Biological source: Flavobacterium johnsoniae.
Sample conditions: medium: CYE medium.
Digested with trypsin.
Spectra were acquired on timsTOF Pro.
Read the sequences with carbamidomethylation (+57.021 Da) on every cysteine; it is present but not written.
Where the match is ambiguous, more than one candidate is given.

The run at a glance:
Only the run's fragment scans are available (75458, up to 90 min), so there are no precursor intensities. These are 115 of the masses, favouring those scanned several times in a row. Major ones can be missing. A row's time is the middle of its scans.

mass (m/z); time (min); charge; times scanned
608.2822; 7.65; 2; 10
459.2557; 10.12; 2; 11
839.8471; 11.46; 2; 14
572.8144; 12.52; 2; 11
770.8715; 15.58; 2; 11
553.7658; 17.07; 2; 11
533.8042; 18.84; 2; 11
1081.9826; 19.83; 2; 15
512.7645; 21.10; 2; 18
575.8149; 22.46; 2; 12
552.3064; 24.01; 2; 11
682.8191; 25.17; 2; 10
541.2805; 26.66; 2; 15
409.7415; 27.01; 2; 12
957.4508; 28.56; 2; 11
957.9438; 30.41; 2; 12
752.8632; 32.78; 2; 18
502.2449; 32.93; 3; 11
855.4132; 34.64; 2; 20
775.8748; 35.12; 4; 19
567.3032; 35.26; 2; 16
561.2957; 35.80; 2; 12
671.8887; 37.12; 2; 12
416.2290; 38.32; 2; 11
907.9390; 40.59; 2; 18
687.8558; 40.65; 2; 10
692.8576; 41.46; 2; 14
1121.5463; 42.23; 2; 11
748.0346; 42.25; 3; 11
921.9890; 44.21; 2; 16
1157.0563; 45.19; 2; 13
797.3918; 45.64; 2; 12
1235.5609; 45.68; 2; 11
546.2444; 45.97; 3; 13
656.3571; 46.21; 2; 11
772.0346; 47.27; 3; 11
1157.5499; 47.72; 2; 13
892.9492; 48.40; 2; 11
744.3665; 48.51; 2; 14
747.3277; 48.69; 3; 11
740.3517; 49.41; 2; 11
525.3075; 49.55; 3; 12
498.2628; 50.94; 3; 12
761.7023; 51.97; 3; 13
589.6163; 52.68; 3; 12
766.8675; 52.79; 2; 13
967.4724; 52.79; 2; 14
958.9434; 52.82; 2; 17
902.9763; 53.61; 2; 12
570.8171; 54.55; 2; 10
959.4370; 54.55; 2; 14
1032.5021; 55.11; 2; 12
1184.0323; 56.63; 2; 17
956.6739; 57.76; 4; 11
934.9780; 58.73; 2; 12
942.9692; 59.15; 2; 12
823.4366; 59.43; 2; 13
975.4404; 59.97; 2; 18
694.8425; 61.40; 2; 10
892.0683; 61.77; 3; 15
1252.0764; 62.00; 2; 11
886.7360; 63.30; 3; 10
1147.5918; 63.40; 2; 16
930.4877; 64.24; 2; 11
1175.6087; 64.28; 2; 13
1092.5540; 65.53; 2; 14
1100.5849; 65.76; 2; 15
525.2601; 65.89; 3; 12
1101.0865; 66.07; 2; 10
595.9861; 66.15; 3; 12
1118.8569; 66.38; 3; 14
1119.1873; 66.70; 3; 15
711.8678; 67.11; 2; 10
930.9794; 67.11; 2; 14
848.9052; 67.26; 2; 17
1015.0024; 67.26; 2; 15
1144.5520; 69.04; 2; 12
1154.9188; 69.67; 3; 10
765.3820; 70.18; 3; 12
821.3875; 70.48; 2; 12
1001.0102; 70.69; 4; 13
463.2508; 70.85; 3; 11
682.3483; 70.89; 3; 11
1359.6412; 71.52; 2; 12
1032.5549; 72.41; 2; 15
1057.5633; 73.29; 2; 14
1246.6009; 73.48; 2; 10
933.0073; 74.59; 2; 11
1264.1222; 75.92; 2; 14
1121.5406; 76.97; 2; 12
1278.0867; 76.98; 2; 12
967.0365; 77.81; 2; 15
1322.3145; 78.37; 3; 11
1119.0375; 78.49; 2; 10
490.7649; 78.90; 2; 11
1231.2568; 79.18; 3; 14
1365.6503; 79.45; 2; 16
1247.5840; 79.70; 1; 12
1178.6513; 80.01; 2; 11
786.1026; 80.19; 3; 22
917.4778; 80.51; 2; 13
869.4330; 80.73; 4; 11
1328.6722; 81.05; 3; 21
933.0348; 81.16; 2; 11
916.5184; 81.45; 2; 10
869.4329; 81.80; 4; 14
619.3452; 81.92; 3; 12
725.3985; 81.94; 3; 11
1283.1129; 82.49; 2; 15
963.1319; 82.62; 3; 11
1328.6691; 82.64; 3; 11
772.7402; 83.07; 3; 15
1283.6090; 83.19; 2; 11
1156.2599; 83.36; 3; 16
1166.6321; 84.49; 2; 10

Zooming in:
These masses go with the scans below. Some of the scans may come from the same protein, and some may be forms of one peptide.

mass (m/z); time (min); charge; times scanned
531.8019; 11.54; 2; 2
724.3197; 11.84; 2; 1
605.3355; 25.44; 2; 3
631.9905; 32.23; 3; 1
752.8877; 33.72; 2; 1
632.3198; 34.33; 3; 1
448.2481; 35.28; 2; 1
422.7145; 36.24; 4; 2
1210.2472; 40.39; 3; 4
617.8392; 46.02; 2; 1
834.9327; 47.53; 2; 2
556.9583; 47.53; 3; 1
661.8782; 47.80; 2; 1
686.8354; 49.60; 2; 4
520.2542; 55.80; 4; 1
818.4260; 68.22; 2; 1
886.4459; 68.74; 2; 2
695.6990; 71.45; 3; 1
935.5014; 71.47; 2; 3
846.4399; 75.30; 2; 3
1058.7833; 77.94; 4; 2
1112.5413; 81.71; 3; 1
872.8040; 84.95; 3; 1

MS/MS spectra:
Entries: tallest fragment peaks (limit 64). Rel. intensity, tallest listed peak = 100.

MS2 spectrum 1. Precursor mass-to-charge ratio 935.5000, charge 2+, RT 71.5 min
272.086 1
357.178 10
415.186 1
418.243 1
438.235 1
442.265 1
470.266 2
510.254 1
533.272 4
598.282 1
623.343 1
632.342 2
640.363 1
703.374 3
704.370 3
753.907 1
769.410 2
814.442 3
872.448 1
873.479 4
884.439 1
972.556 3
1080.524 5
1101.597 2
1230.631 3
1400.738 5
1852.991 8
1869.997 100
Matches:
1. IENIGLEEVGIAVDRDK (confidence 0.99)
Protein: Dihydrolipoyl dehydrogenase (SAMN05444388_102205, A0A1M5IQ39)
Fragment ions: y3+ = 418.243, y4+ = 533.272, y5+ = 632.342, y6+ = 703.374, y8+ = 873.479, y9+ = 972.556, y10+ = 1101.597, y11+ = 1230.631, y13+ = 1400.738, y15++ = 814.442, b3+ = 357.178, b4+ = 470.266, b6+ = 640.363, b7+ = 769.410, b5-NH3+ = 510.254, b6-NH3+ = 623.343, a4+ = 442.265, precursor+ = 1869.997, internal-EEVG = 415.186

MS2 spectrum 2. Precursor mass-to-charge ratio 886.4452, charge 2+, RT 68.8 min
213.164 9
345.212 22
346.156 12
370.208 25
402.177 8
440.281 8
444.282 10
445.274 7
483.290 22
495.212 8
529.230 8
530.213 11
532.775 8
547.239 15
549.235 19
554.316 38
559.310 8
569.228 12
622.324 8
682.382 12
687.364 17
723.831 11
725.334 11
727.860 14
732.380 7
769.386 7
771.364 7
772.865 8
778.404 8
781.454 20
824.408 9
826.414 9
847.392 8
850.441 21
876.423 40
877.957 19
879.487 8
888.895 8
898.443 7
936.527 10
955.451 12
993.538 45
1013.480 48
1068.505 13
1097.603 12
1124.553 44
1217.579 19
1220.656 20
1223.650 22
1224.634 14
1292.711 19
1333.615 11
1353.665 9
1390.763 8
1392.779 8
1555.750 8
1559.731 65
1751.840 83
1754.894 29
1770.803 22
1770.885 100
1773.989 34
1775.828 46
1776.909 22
Matches:
1. LVLNN(deam)GFYYQDVTPK (confidence 0.95)
2. LVLN(deam)NGFYYQDVTPK (confidence 0.05)
Same sequence; the site is what is uncertain.
Protein: Lipopolysaccharide export system permease protein (SAMN05444388_106154, A0A1M5Q3Q0)
Fragment ions (top candidate): y3+ = 345.212, y4+ = 444.282, y5+ = 559.310, y6+ = 687.364, y7+ = 850.441, y8+ = 1013.480, y10+ = 1217.579, y12++ = 723.831, y13+ = 1559.731, b2+ = 213.164, b4+ = 440.281, y13-H2O++ = 771.364, b9-NH3+ = 1068.505

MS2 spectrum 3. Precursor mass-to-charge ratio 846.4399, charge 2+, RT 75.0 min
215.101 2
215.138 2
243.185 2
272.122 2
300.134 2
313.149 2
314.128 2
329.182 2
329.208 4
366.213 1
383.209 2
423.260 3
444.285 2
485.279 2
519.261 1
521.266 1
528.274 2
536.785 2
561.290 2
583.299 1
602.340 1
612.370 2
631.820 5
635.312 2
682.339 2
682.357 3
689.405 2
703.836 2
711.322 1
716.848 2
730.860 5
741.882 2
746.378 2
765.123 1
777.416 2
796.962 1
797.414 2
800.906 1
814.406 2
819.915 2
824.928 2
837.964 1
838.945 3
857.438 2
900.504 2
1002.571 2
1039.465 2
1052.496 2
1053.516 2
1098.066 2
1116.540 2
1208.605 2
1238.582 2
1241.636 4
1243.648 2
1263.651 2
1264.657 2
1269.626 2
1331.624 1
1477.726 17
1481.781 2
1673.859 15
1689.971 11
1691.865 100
Matches:
1. TIGGTPLHTFEDYIK (confidence 0.99)
Protein: Starvation-inducible DNA-binding protein (SAMN05444388_102322, A0A1M5J1B0)
Fragment ions: y3+ = 423.260, y6+ = 814.406, y8+ = 1052.496, y9++ = 583.299, y10++ = 631.820, y11++ = 682.357, y13+ = 1477.726, b2+ = 215.138, b4+ = 329.182, b8+ = 777.416, b12+ = 1269.626, b12++ = 635.312, b13++ = 716.848, y4-NH3+ = 521.266, y13-NH3++ = 730.860, precursor+ = 1691.865

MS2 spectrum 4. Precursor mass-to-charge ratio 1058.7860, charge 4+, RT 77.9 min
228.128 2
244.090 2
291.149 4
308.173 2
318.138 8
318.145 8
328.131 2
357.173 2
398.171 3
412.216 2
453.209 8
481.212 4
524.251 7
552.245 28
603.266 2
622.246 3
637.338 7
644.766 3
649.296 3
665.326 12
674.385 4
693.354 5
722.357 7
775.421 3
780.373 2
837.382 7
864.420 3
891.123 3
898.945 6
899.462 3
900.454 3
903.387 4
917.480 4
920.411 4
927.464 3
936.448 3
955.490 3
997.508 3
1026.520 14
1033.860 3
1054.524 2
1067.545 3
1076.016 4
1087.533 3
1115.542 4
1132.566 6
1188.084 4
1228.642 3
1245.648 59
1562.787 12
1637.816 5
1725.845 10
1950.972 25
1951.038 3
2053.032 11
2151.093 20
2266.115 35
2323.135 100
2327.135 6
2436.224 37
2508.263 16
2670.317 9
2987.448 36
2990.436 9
Matches:
1. ILVNAYNETNIPGYYAIGDVTPGQALAHVASAEGINCVEK (confidence 0.90)
Protein: Dihydrolipoyl dehydrogenase (SAMN05444388_102205, A0A1M5IQ39)
Fragment ions: y5+ = 649.296, y17++ = 898.945, y18++ = 927.464, y19+ = 1950.972, y20++ = 1026.520, y21+ = 2151.093, y22+ = 2266.115, y23+ = 2323.135, y26+ = 2670.317, y29+ = 2987.448, b6+ = 674.385, b8+ = 917.480, b10+ = 1132.566, b11+ = 1245.648, b14+ = 1562.787, b15+ = 1725.845, b23+ = 2436.224, y21-NH3++ = 1067.545, b8-H2O+ = 899.462, b8-NH3+ = 900.454, b10-NH3+ = 1115.542, precursor-NH3++++ = 1054.524, internal-AHV = 308.173, internal-PGY = 318.145, internal-YYA = 398.171, internal-PGYY = 481.212, internal-PGYYA = 552.245, internal-PGYYAI = 665.326

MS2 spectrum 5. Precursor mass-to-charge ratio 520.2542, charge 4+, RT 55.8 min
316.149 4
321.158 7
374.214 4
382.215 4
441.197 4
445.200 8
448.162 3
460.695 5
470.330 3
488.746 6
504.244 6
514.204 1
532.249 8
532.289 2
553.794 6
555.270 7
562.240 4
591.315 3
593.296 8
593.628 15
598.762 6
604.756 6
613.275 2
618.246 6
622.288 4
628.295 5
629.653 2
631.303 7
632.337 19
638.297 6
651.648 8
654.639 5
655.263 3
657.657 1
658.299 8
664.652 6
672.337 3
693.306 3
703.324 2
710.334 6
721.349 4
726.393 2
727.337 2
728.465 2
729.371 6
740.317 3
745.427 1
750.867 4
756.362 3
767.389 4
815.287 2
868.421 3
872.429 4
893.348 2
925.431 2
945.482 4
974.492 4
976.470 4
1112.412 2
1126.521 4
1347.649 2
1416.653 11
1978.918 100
Matches: no confident match

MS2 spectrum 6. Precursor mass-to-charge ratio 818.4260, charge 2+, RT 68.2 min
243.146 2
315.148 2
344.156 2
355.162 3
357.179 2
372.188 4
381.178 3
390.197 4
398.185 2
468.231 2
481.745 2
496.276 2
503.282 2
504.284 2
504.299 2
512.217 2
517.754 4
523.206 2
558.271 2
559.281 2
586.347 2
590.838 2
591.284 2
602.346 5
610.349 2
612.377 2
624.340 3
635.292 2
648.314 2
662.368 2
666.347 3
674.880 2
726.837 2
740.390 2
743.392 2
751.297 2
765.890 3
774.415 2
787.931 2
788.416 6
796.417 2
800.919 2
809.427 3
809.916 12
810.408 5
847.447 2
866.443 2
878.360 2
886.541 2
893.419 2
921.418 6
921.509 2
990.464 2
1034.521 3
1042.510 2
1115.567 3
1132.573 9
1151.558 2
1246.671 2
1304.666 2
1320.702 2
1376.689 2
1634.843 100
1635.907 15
Matches: none found

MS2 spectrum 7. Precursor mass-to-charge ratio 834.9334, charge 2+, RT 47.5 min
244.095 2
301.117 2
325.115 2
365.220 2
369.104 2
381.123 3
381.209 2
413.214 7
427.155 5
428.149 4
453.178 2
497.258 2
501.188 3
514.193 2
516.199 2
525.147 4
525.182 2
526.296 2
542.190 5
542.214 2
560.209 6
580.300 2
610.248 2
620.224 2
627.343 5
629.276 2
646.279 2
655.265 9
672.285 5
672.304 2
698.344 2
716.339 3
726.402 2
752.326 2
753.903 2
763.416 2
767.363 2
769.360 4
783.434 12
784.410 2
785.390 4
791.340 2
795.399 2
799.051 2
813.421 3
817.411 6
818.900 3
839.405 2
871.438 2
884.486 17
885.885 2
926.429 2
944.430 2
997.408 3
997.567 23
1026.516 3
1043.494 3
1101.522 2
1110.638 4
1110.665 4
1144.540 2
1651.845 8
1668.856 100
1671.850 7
Matches:
1. SGENGNILTGVTIHEK (confidence 0.99)
Protein: Lipopolysaccharide export system permease protein (SAMN05444388_106154, A0A1M5Q3Q0)
Fragment ions: y3+ = 413.214, y4+ = 526.296, y5+ = 627.343, y6+ = 726.402, y7+ = 783.434, y8+ = 884.486, y9+ = 997.567, y10+ = 1110.665, b7+ = 672.304, b8+ = 785.390, y14-H2O++ = 753.903, b5-H2O+ = 427.155, b5-NH3+ = 428.149, b6-NH3+ = 542.190, b7-NH3+ = 655.265, b8-H2O+ = 767.363, b10-NH3+ = 926.429, precursor+ = 1668.856

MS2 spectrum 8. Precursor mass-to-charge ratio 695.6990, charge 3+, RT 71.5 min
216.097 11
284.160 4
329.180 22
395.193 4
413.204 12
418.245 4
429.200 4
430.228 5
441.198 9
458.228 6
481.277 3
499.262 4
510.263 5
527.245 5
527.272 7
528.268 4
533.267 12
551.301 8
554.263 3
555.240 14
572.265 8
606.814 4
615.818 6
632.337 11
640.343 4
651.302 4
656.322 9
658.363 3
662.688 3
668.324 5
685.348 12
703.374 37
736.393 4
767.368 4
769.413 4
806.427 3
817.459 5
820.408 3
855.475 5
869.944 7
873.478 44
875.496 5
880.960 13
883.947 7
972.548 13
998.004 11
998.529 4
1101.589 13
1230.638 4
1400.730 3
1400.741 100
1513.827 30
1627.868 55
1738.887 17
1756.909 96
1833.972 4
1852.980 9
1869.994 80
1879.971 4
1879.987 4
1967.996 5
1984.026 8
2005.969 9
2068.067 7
Relative to scan 1, this peptide measures about 215.09 Da heavier. Shared peaks include that scan's y4+, y5+, y6+, y8+, y9+, y10+, y11+ and y13+. Shifted by that mass: that scan's b3+ to 572.265 (b5+ here), b4+ to 685.348 (b6+ here).
Matches:
1. TNIENIGLEEVGIAVDRDK (confidence 0.99)
Protein: Dihydrolipoyl dehydrogenase (SAMN05444388_102205, A0A1M5IQ39)
Fragment ions: y3+ = 418.245, y4+ = 533.267, y5+ = 632.337, y6+ = 703.374, y8+ = 873.478, y9+ = 972.548, y10+ = 1101.589, y10++ = 551.301, y11+ = 1230.638, y11++ = 615.818, y13+ = 1400.741, y14+ = 1513.827, y15+ = 1627.868, y16+ = 1756.909, y17+ = 1869.994, y18+ = 1984.026, b2+ = 216.097, b3+ = 329.180, b4+ = 458.228, b5+ = 572.265, b6+ = 685.348, y8-H2O+ = 855.475, y11-H2O++ = 606.814, y16-H2O+ = 1738.887, y16-H2O++ = 869.944, y17-NH3+ = 1852.980, b4-NH3+ = 441.198, b5-H2O+ = 554.263, b5-NH3+ = 555.240, b6-NH3+ = 668.324, a4+ = 430.228, internal-GLEE = 429.200

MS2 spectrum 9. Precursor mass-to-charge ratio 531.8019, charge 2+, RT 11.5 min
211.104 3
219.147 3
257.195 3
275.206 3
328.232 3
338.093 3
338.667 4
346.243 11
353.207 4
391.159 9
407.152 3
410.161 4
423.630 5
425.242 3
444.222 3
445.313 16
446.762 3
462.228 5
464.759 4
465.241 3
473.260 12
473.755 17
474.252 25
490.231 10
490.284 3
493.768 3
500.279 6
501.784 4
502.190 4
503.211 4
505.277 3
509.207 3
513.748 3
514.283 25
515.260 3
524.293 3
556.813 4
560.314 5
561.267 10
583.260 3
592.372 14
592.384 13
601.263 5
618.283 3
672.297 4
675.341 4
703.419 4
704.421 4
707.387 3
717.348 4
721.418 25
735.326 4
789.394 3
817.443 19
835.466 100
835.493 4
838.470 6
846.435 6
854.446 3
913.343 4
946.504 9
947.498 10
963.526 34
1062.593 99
Matches:
1. VQNEFVAKK (confidence 0.99)
Protein: Large ribosomal subunit protein bL19 (rplS, A5FHV5)
Fragment ions: y2+ = 275.206, y3+ = 346.243, y4+ = 445.313, y5+ = 592.384, y6+ = 721.418, y7+ = 835.466, y8+ = 963.526, b5+ = 618.283, b6+ = 717.348, y2-H2O+ = 257.195, y3-H2O+ = 328.232, y6-H2O+ = 703.419, y7-H2O+ = 817.443, y8-NH3+ = 946.504, y8-H2O++ = 473.260, y8-NH3++ = 473.755, b2-NH3+ = 211.104, b5-NH3+ = 601.263, precursor+ = 1062.593, internal-NEF = 391.159, internal-NEFV = 490.231

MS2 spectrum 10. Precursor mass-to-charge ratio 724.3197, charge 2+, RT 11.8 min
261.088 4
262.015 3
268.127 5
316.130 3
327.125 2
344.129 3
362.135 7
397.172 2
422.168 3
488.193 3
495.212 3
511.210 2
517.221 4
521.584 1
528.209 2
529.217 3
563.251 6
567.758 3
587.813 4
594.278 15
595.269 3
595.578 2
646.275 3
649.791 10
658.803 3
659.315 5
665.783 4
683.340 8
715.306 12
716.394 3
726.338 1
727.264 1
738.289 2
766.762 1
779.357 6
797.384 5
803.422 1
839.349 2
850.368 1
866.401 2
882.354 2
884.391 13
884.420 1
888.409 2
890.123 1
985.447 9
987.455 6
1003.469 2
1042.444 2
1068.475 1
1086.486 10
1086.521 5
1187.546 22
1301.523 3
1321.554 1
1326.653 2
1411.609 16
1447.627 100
Matches:
1. METTTSDYDKEK (confidence 0.99)
Protein: Chaperonin GroEL (groEL, A5FIV1)
Fragment ions: y7+ = 884.391, y8+ = 985.447, y9+ = 1086.486, y10+ = 1187.546, y10++ = 594.278, y11++ = 658.803, b2+ = 261.088, b3+ = 362.135, b11+ = 1301.523, y6-H2O+ = 779.357, y7-H2O+ = 866.401, y9-H2O+ = 1068.475, y11-H2O++ = 649.791, b3-H2O+ = 344.129, precursor-H2O++ = 715.306, precursor+ = 1447.627

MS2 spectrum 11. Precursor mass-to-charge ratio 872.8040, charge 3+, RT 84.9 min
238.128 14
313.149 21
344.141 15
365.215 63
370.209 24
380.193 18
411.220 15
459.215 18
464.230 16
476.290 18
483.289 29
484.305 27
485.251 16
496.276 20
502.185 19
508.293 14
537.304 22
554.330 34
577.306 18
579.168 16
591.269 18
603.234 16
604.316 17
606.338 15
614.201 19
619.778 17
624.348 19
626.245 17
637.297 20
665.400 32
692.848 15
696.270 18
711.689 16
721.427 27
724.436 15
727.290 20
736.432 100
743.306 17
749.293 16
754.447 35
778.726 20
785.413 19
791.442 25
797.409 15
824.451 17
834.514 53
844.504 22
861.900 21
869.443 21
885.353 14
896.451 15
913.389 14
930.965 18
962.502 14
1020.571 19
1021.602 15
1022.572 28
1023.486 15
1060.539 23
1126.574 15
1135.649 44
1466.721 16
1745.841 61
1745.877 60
Matches:
1. IQQIASISANNDEVIGELIATAFAK (confidence 0.90)
Protein: Chaperonin GroEL (groEL, A5FIV1)
Fragment ions: y3+ = 365.215, y5+ = 537.304, y7+ = 721.427, y8+ = 834.514, y10+ = 1020.571, b3+ = 370.209, b4+ = 483.289, b5+ = 554.330, b7+ = 754.447, b7-H2O+ = 736.432, b8-NH3+ = 824.451, b14-NH3+ = 1466.721

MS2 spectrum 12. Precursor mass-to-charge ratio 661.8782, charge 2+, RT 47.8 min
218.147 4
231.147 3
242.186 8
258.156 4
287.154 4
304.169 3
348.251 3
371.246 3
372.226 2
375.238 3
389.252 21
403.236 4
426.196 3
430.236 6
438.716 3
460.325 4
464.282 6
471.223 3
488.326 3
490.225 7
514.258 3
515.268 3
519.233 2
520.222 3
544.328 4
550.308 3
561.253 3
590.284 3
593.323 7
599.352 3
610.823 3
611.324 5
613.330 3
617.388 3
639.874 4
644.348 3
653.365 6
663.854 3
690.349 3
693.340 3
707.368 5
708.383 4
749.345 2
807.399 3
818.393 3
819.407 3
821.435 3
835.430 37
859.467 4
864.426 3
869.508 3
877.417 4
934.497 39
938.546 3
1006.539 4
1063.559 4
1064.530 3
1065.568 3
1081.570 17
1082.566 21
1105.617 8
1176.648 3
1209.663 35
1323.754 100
Matches:
1. LKFVQNEFVAK (confidence 0.99)
Protein: Large ribosomal subunit protein bL19 (rplS, A5FHV5)
Fragment ions: y2+ = 218.147, y4+ = 464.282, y5+ = 593.323, y6+ = 707.368, y7+ = 835.430, y8+ = 934.497, y9+ = 1081.570, y10+ = 1209.663, b2+ = 242.186, b3+ = 389.252, b4+ = 488.326, b7+ = 859.467, b7++ = 430.236, b8+ = 1006.539, b9+ = 1105.617, b10+ = 1176.648, y6-NH3+ = 690.349, y7-NH3+ = 818.393, y9-H2O+ = 1063.559, y9-NH3+ = 1064.530, b3-H2O+ = 371.246, b3-NH3+ = 372.226, b5-NH3+ = 599.352, a4+ = 460.325, precursor-NH3++ = 653.365, internal-KFV = 375.238, internal-VQNE = 471.223, y9+ 13C = 1082.566

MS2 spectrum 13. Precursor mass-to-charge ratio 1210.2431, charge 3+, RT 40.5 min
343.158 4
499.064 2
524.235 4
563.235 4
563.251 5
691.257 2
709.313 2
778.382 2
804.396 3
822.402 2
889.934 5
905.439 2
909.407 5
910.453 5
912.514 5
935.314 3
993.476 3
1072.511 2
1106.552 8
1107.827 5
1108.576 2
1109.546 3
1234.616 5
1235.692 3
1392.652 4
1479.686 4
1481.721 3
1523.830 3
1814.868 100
Matches: no peptide assigned

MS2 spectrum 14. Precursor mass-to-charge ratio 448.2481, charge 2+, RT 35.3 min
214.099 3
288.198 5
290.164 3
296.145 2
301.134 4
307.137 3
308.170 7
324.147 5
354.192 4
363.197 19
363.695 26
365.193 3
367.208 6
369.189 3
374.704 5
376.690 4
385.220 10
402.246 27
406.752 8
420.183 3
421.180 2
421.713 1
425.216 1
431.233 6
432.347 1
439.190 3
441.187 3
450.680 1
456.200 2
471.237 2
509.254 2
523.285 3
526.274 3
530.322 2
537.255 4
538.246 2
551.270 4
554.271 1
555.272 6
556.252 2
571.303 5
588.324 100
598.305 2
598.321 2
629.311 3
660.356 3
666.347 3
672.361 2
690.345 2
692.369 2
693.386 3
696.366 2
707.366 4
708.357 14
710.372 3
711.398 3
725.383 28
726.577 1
Matches:
1. GIHWNIR (confidence 0.99)
Protein: Starvation-inducible DNA-binding protein (SAMN05444388_102322, A0A1M5J1B0)
Fragment ions: y2+ = 288.198, y3+ = 402.246, y4+ = 588.324, y5+ = 725.383, y5++ = 363.197, b3+ = 308.170, y3-NH3+ = 385.220, y4-NH3+ = 571.303, y5-NH3+ = 708.357, b3-H2O+ = 290.164, internal-HW = 324.147, internal-IHWN = 551.270

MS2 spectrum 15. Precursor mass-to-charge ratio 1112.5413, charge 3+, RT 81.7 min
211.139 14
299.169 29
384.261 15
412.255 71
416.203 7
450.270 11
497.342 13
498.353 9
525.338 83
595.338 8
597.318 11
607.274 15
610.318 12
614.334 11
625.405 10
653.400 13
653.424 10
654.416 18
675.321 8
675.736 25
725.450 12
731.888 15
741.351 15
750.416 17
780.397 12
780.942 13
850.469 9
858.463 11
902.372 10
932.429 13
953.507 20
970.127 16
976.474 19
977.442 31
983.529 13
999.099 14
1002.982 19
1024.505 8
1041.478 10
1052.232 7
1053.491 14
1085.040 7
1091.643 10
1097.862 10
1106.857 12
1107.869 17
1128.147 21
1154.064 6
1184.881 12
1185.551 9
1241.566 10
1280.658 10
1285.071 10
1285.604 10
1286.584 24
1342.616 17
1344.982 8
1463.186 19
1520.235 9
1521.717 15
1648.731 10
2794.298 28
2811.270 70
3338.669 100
Matches:
1. AINLIQNSNYTLTEIAYMTGFSDQSHFTR (confidence 0.90)
Protein: Transcriptional regulator, AraC family (Fjoh_3380, A5FEH9)
Fragment ions: y8+ = 977.442, y21++ = 1241.566, y22++ = 1285.071, y24+ = 2811.270, b3+ = 299.169, b4+ = 412.255, b5+ = 525.338, b6+ = 653.400, b7-NH3+ = 750.416, b27-H2O++ = 1521.717, a4+ = 384.261, a5+ = 497.342, a6+ = 625.405, precursor-NH3+++ = 1106.857

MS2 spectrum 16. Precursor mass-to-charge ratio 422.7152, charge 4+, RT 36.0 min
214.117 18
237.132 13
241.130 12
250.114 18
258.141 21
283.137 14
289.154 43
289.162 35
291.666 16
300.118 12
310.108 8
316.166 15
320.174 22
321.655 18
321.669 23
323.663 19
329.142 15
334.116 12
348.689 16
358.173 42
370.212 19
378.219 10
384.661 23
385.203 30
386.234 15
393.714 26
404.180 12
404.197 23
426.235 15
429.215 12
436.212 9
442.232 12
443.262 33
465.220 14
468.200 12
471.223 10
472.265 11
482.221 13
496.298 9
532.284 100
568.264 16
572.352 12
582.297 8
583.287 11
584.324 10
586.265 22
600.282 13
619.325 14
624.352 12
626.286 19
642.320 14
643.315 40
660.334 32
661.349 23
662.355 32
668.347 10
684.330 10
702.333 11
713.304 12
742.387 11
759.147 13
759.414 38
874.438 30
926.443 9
Matches: no peptide assigned

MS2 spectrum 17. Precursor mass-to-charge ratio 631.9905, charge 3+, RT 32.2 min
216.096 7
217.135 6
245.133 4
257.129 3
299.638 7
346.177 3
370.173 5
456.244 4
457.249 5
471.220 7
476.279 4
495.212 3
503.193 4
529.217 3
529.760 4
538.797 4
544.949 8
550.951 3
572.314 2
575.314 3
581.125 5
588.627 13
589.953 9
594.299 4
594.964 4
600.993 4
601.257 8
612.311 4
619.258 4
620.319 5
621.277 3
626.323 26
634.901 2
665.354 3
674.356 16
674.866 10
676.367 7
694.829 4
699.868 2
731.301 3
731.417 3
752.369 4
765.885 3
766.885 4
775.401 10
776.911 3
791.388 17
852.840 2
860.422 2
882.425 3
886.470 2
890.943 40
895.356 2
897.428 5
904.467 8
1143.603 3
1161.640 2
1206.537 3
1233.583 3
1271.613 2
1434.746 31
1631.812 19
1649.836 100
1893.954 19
Matches:
1. IMTNSSVEKIDTTGNGVK (confidence 0.99)
Protein: Dihydrolipoyl dehydrogenase (SAMN05444388_102205, A0A1M5IQ39)
Fragment ions: y6+ = 575.314, y7+ = 676.367, y8+ = 791.388, y9+ = 904.467, y13++ = 674.356, y14+ = 1434.746, y16+ = 1649.836, y17++ = 890.943, y17+++ = 594.299, b2+ = 245.133, b3+ = 346.177, y5-NH3+ = 457.249, y9-H2O+ = 886.470, y11-H2O+ = 1143.603, y11-H2O++ = 572.314, y13-H2O++ = 665.354, y15-H2O++ = 765.885, y16-H2O+ = 1631.812, y17-NH3++ = 882.425, a2+ = 217.135, precursor-NH3+++ = 626.323, precursor+ = 1893.954, internal-TN = 216.096

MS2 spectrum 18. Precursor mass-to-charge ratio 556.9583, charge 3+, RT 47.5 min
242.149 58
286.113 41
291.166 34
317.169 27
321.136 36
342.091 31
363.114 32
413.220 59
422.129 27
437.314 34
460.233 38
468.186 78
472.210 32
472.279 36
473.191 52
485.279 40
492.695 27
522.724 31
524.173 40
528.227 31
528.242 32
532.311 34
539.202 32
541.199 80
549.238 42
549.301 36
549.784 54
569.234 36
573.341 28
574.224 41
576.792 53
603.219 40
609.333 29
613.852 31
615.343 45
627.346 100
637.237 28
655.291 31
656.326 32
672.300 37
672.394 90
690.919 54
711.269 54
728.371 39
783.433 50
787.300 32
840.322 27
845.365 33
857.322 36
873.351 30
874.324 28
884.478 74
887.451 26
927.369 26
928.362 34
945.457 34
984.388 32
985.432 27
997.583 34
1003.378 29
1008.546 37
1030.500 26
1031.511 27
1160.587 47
The same neutral mass as scan 7, at another charge and at about the same time. The peaks in common include scan 7's b7+, y3+, y5+, y7+, y8+ and y9+.
Matches:
1. SGENGNILTGVTIHEK (confidence 0.90)
Protein: Lipopolysaccharide export system permease protein (SAMN05444388_106154, A0A1M5Q3Q0)
Fragment ions: y3+ = 413.220, y5+ = 627.346, y7+ = 783.433, y8+ = 884.478, y9+ = 997.583, b7+ = 672.300, y5-H2O+ = 609.333, b6-H2O+ = 541.199

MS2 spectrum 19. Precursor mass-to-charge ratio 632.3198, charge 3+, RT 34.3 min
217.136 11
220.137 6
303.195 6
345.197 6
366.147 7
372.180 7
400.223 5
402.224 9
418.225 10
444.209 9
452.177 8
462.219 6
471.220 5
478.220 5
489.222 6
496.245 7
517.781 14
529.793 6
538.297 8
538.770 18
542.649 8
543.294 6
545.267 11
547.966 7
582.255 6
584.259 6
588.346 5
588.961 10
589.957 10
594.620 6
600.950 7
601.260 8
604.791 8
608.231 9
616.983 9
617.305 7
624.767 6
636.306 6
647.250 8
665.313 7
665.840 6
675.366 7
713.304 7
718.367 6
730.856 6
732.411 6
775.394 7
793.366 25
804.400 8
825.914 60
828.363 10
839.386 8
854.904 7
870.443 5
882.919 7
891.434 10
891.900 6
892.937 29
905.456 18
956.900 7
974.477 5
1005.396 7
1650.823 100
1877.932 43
Relative to scan 17, the neutral mass is about 0.99 Da heavier. Moved by the same mass, divided by the ion's charge: that scan's y9+ to 905.456, y16+ to 1650.823, y17++ to 891.434.
Matches:
1. IMTNSSVEKIDTTGN(deam)GVK (confidence 0.80)
2. none of these (confidence 0.20)
Protein: Dihydrolipoyl dehydrogenase (SAMN05444388_102205, A0A1M5IQ39), if the peptide is right
Fragment ions: y4+ = 418.225, y9+ = 905.456, y14++ = 718.367, y15++ = 775.394, y16+ = 1650.823, y16++ = 825.914, y17++ = 891.434, y4-H2O+ = 400.223, y13-H2O++ = 665.840, y17-NH3++ = 882.919, b10-H2O++ = 543.294, b14-NH3++ = 730.856, a2+ = 217.136

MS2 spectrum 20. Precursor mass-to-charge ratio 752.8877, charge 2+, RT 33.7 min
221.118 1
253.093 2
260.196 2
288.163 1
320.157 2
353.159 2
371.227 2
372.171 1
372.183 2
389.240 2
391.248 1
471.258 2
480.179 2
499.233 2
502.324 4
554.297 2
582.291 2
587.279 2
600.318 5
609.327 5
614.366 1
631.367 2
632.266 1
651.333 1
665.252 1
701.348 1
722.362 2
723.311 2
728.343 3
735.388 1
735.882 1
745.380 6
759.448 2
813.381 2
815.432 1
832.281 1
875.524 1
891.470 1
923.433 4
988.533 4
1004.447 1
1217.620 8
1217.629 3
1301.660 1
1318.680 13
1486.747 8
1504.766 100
Matches:
1. WTTQDNKEIELK (confidence 0.99)
Protein: Electron transport protein SCO1/SenC (Fjoh_2416, A5FH72)
Fragment ions: y2+ = 260.196, y3+ = 389.240, y4+ = 502.324, y5+ = 631.367, y6+ = 759.448, y8+ = 988.533, y10+ = 1217.629, y10++ = 609.327, y11+ = 1318.680, b5+ = 632.266, y3-H2O+ = 371.227, y10-H2O++ = 600.318, y11-NH3+ = 1301.660, y11-NH3++ = 651.333, b4-H2O+ = 499.233, precursor+ = 1504.766

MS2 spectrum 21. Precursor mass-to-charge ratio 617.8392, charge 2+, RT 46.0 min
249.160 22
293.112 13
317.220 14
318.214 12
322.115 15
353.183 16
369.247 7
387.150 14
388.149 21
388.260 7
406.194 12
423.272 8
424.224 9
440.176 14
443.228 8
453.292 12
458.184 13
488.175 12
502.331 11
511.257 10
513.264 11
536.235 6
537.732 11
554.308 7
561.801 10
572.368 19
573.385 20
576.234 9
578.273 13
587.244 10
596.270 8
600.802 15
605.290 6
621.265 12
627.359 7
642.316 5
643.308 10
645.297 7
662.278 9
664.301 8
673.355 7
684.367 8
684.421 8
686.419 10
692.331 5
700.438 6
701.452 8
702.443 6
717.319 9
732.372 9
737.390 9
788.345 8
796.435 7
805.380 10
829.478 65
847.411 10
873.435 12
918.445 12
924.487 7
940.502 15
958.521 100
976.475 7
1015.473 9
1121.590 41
Matches:
1. IYEEQAIALGK (confidence 0.99)
Protein: Cytokinin riboside 5'-monophosphate phosphoribohydrolase (Fjoh_4702, A5FAR5)
Fragment ions: y3+ = 317.220, y4+ = 388.260, y6+ = 572.368, y7+ = 700.438, y8+ = 829.478, y9+ = 958.521, y10+ = 1121.590, b3+ = 406.194, b7+ = 847.411, b8+ = 918.445, y9-H2O+ = 940.502, b5-H2O+ = 645.297, b6-NH3+ = 717.319, a2+ = 249.160, internal-YE = 293.112, internal-AIAL = 369.247, internal-EEQ = 387.150

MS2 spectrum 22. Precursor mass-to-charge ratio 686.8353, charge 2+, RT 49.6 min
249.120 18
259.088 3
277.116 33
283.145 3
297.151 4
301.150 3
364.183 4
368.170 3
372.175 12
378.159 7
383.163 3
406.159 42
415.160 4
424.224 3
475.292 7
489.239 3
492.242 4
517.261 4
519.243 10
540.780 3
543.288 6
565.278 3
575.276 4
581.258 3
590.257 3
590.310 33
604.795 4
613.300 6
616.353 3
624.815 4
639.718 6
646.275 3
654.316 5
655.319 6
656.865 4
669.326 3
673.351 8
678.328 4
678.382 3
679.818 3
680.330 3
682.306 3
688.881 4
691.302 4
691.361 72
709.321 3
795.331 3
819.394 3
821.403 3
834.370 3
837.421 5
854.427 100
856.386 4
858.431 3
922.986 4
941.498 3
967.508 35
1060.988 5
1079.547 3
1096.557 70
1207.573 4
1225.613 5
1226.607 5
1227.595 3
Matches:
1. FEELYTDSQLK (confidence 0.99)
Protein: Starvation-inducible DNA-binding protein (SAMN05444388_102322, A0A1M5J1B0)
Fragment ions: y4+ = 475.292, y5+ = 590.310, y6+ = 691.361, y7+ = 854.427, y8+ = 967.508, y9+ = 1096.557, y10+ = 1225.613, y10++ = 613.300, b2+ = 277.116, b3+ = 406.159, b4+ = 519.243, b5+ = 682.306, y6-H2O+ = 673.351, y9-NH3+ = 1079.547, y10-H2O+ = 1207.573, y10-NH3++ = 604.795, a2+ = 249.120, a3+ = 378.159, a5+ = 654.316, precursor-NH3++ = 678.328, internal-EEL = 372.175, y10+ 13C = 1226.607

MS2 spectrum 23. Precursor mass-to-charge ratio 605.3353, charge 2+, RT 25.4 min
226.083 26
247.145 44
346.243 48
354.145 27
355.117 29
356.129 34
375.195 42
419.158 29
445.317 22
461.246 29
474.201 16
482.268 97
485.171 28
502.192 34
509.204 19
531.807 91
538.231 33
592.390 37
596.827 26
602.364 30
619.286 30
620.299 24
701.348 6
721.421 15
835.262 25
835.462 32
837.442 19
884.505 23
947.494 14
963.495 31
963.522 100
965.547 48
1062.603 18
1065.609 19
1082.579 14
Against scan 9, this peptide measures about 147.07 Da heavier. The peaks in common include scan 9's y3+, y4+, y5+, y6+, y7+ and y8+.
Matches:
1. FVQNEFVAKK (confidence 0.99)
Protein: Large ribosomal subunit protein bL19 (rplS, A5FHV5)
Fragment ions: y3+ = 346.243, y4+ = 445.317, y5+ = 592.390, y6+ = 721.421, y7+ = 835.462, y8+ = 963.522, y8++ = 482.268, y9+ = 1062.603, y9++ = 531.807, b2+ = 247.145, precursor-NH3++ = 596.827

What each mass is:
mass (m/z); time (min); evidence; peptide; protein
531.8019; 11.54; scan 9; VQNEFVAKK; rplS
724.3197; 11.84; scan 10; METTTSDYDKEK; groEL
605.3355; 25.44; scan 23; FVQNEFVAKK; rplS
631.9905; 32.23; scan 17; IMTNSSVEKIDTTGNGVK; Dihydrolipoyl dehydrogenase (A0A1M5IQ39)
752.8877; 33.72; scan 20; WTTQDNKEIELK; Electron transport protein SCO1/SenC (A5FH72)
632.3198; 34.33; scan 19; IMTNSSVEKIDTTGN(deam)GVK (uncertain); Dihydrolipoyl dehydrogenase (A0A1M5IQ39), if the peptide is right
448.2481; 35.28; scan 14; GIHWNIR; Starvation-inducible DNA-binding protein (A0A1M5J1B0)
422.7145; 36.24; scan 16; not assigned; -
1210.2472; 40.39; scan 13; not assigned; -
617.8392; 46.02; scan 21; IYEEQAIALGK; Cytokinin riboside 5'-monophosphate phosphoribohydrolase (A5FAR5)
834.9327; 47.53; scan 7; SGENGNILTGVTIHEK; Lipopolysaccharide export system permease protein (A0A1M5Q3Q0)
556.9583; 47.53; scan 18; SGENGNILTGVTIHEK; Lipopolysaccharide export system permease protein (A0A1M5Q3Q0)
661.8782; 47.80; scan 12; LKFVQNEFVAK; rplS
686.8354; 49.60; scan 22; FEELYTDSQLK; Starvation-inducible DNA-binding protein (A0A1M5J1B0)
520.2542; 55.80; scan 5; not assigned; -
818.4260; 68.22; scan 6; not assigned; -
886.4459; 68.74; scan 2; LVLNN(deam)GFYYQDVTPK (site uncertain); Lipopolysaccharide export system permease protein (A0A1M5Q3Q0)
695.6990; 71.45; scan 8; TNIENIGLEEVGIAVDRDK; Dihydrolipoyl dehydrogenase (A0A1M5IQ39)
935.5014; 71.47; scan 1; IENIGLEEVGIAVDRDK; Dihydrolipoyl dehydrogenase (A0A1M5IQ39)
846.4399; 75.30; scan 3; TIGGTPLHTFEDYIK; Starvation-inducible DNA-binding protein (A0A1M5J1B0)
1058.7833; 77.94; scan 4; ILVNAYNETNIPGYYAIGDVTPGQALAHVASAEGINCVEK; Dihydrolipoyl dehydrogenase (A0A1M5IQ39)
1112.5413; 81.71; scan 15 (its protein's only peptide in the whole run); AINLIQNSNYTLTEIAYMTGFSDQSHFTR; Transcriptional regulator, AraC family (A5FEH9) (rests on one peptide)
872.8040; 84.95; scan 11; IQQIASISANNDEVIGELIATAFAK; groEL

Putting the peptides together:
- Scans 1, 4, 8 and 17: 4 peptides of Dihydrolipoyl dehydrogenase (SAMN05444388_102205, A0A1M5IQ39). These scans cover residues 229-246 and 271-329 of its 462 residues. Scan 19 may belong here too.
- Scans 2, 7 and 18: 2 peptides of Lipopolysaccharide export system permease protein (SAMN05444388_106154, A0A1M5Q3Q0). These scans cover residues 164-179 and 208-222 of its 486 residues.
- Scans 3, 14 and 22: 3 peptides of Starvation-inducible DNA-binding protein (SAMN05444388_102322, A0A1M5J1B0). These scans cover residues 36-42, 53-63 and 73-87 of its 159 residues.
- Scans 9, 12 and 23: 3 peptides of Large ribosomal subunit protein bL19 (rplS, A5FHV5). These scans cover residues 5-16 of its 116 residues.
- Scans 10 and 11: 2 peptides of Chaperonin GroEL (groEL, A5FIV1). These scans cover residues 144-168 and 353-364 of its 543 residues.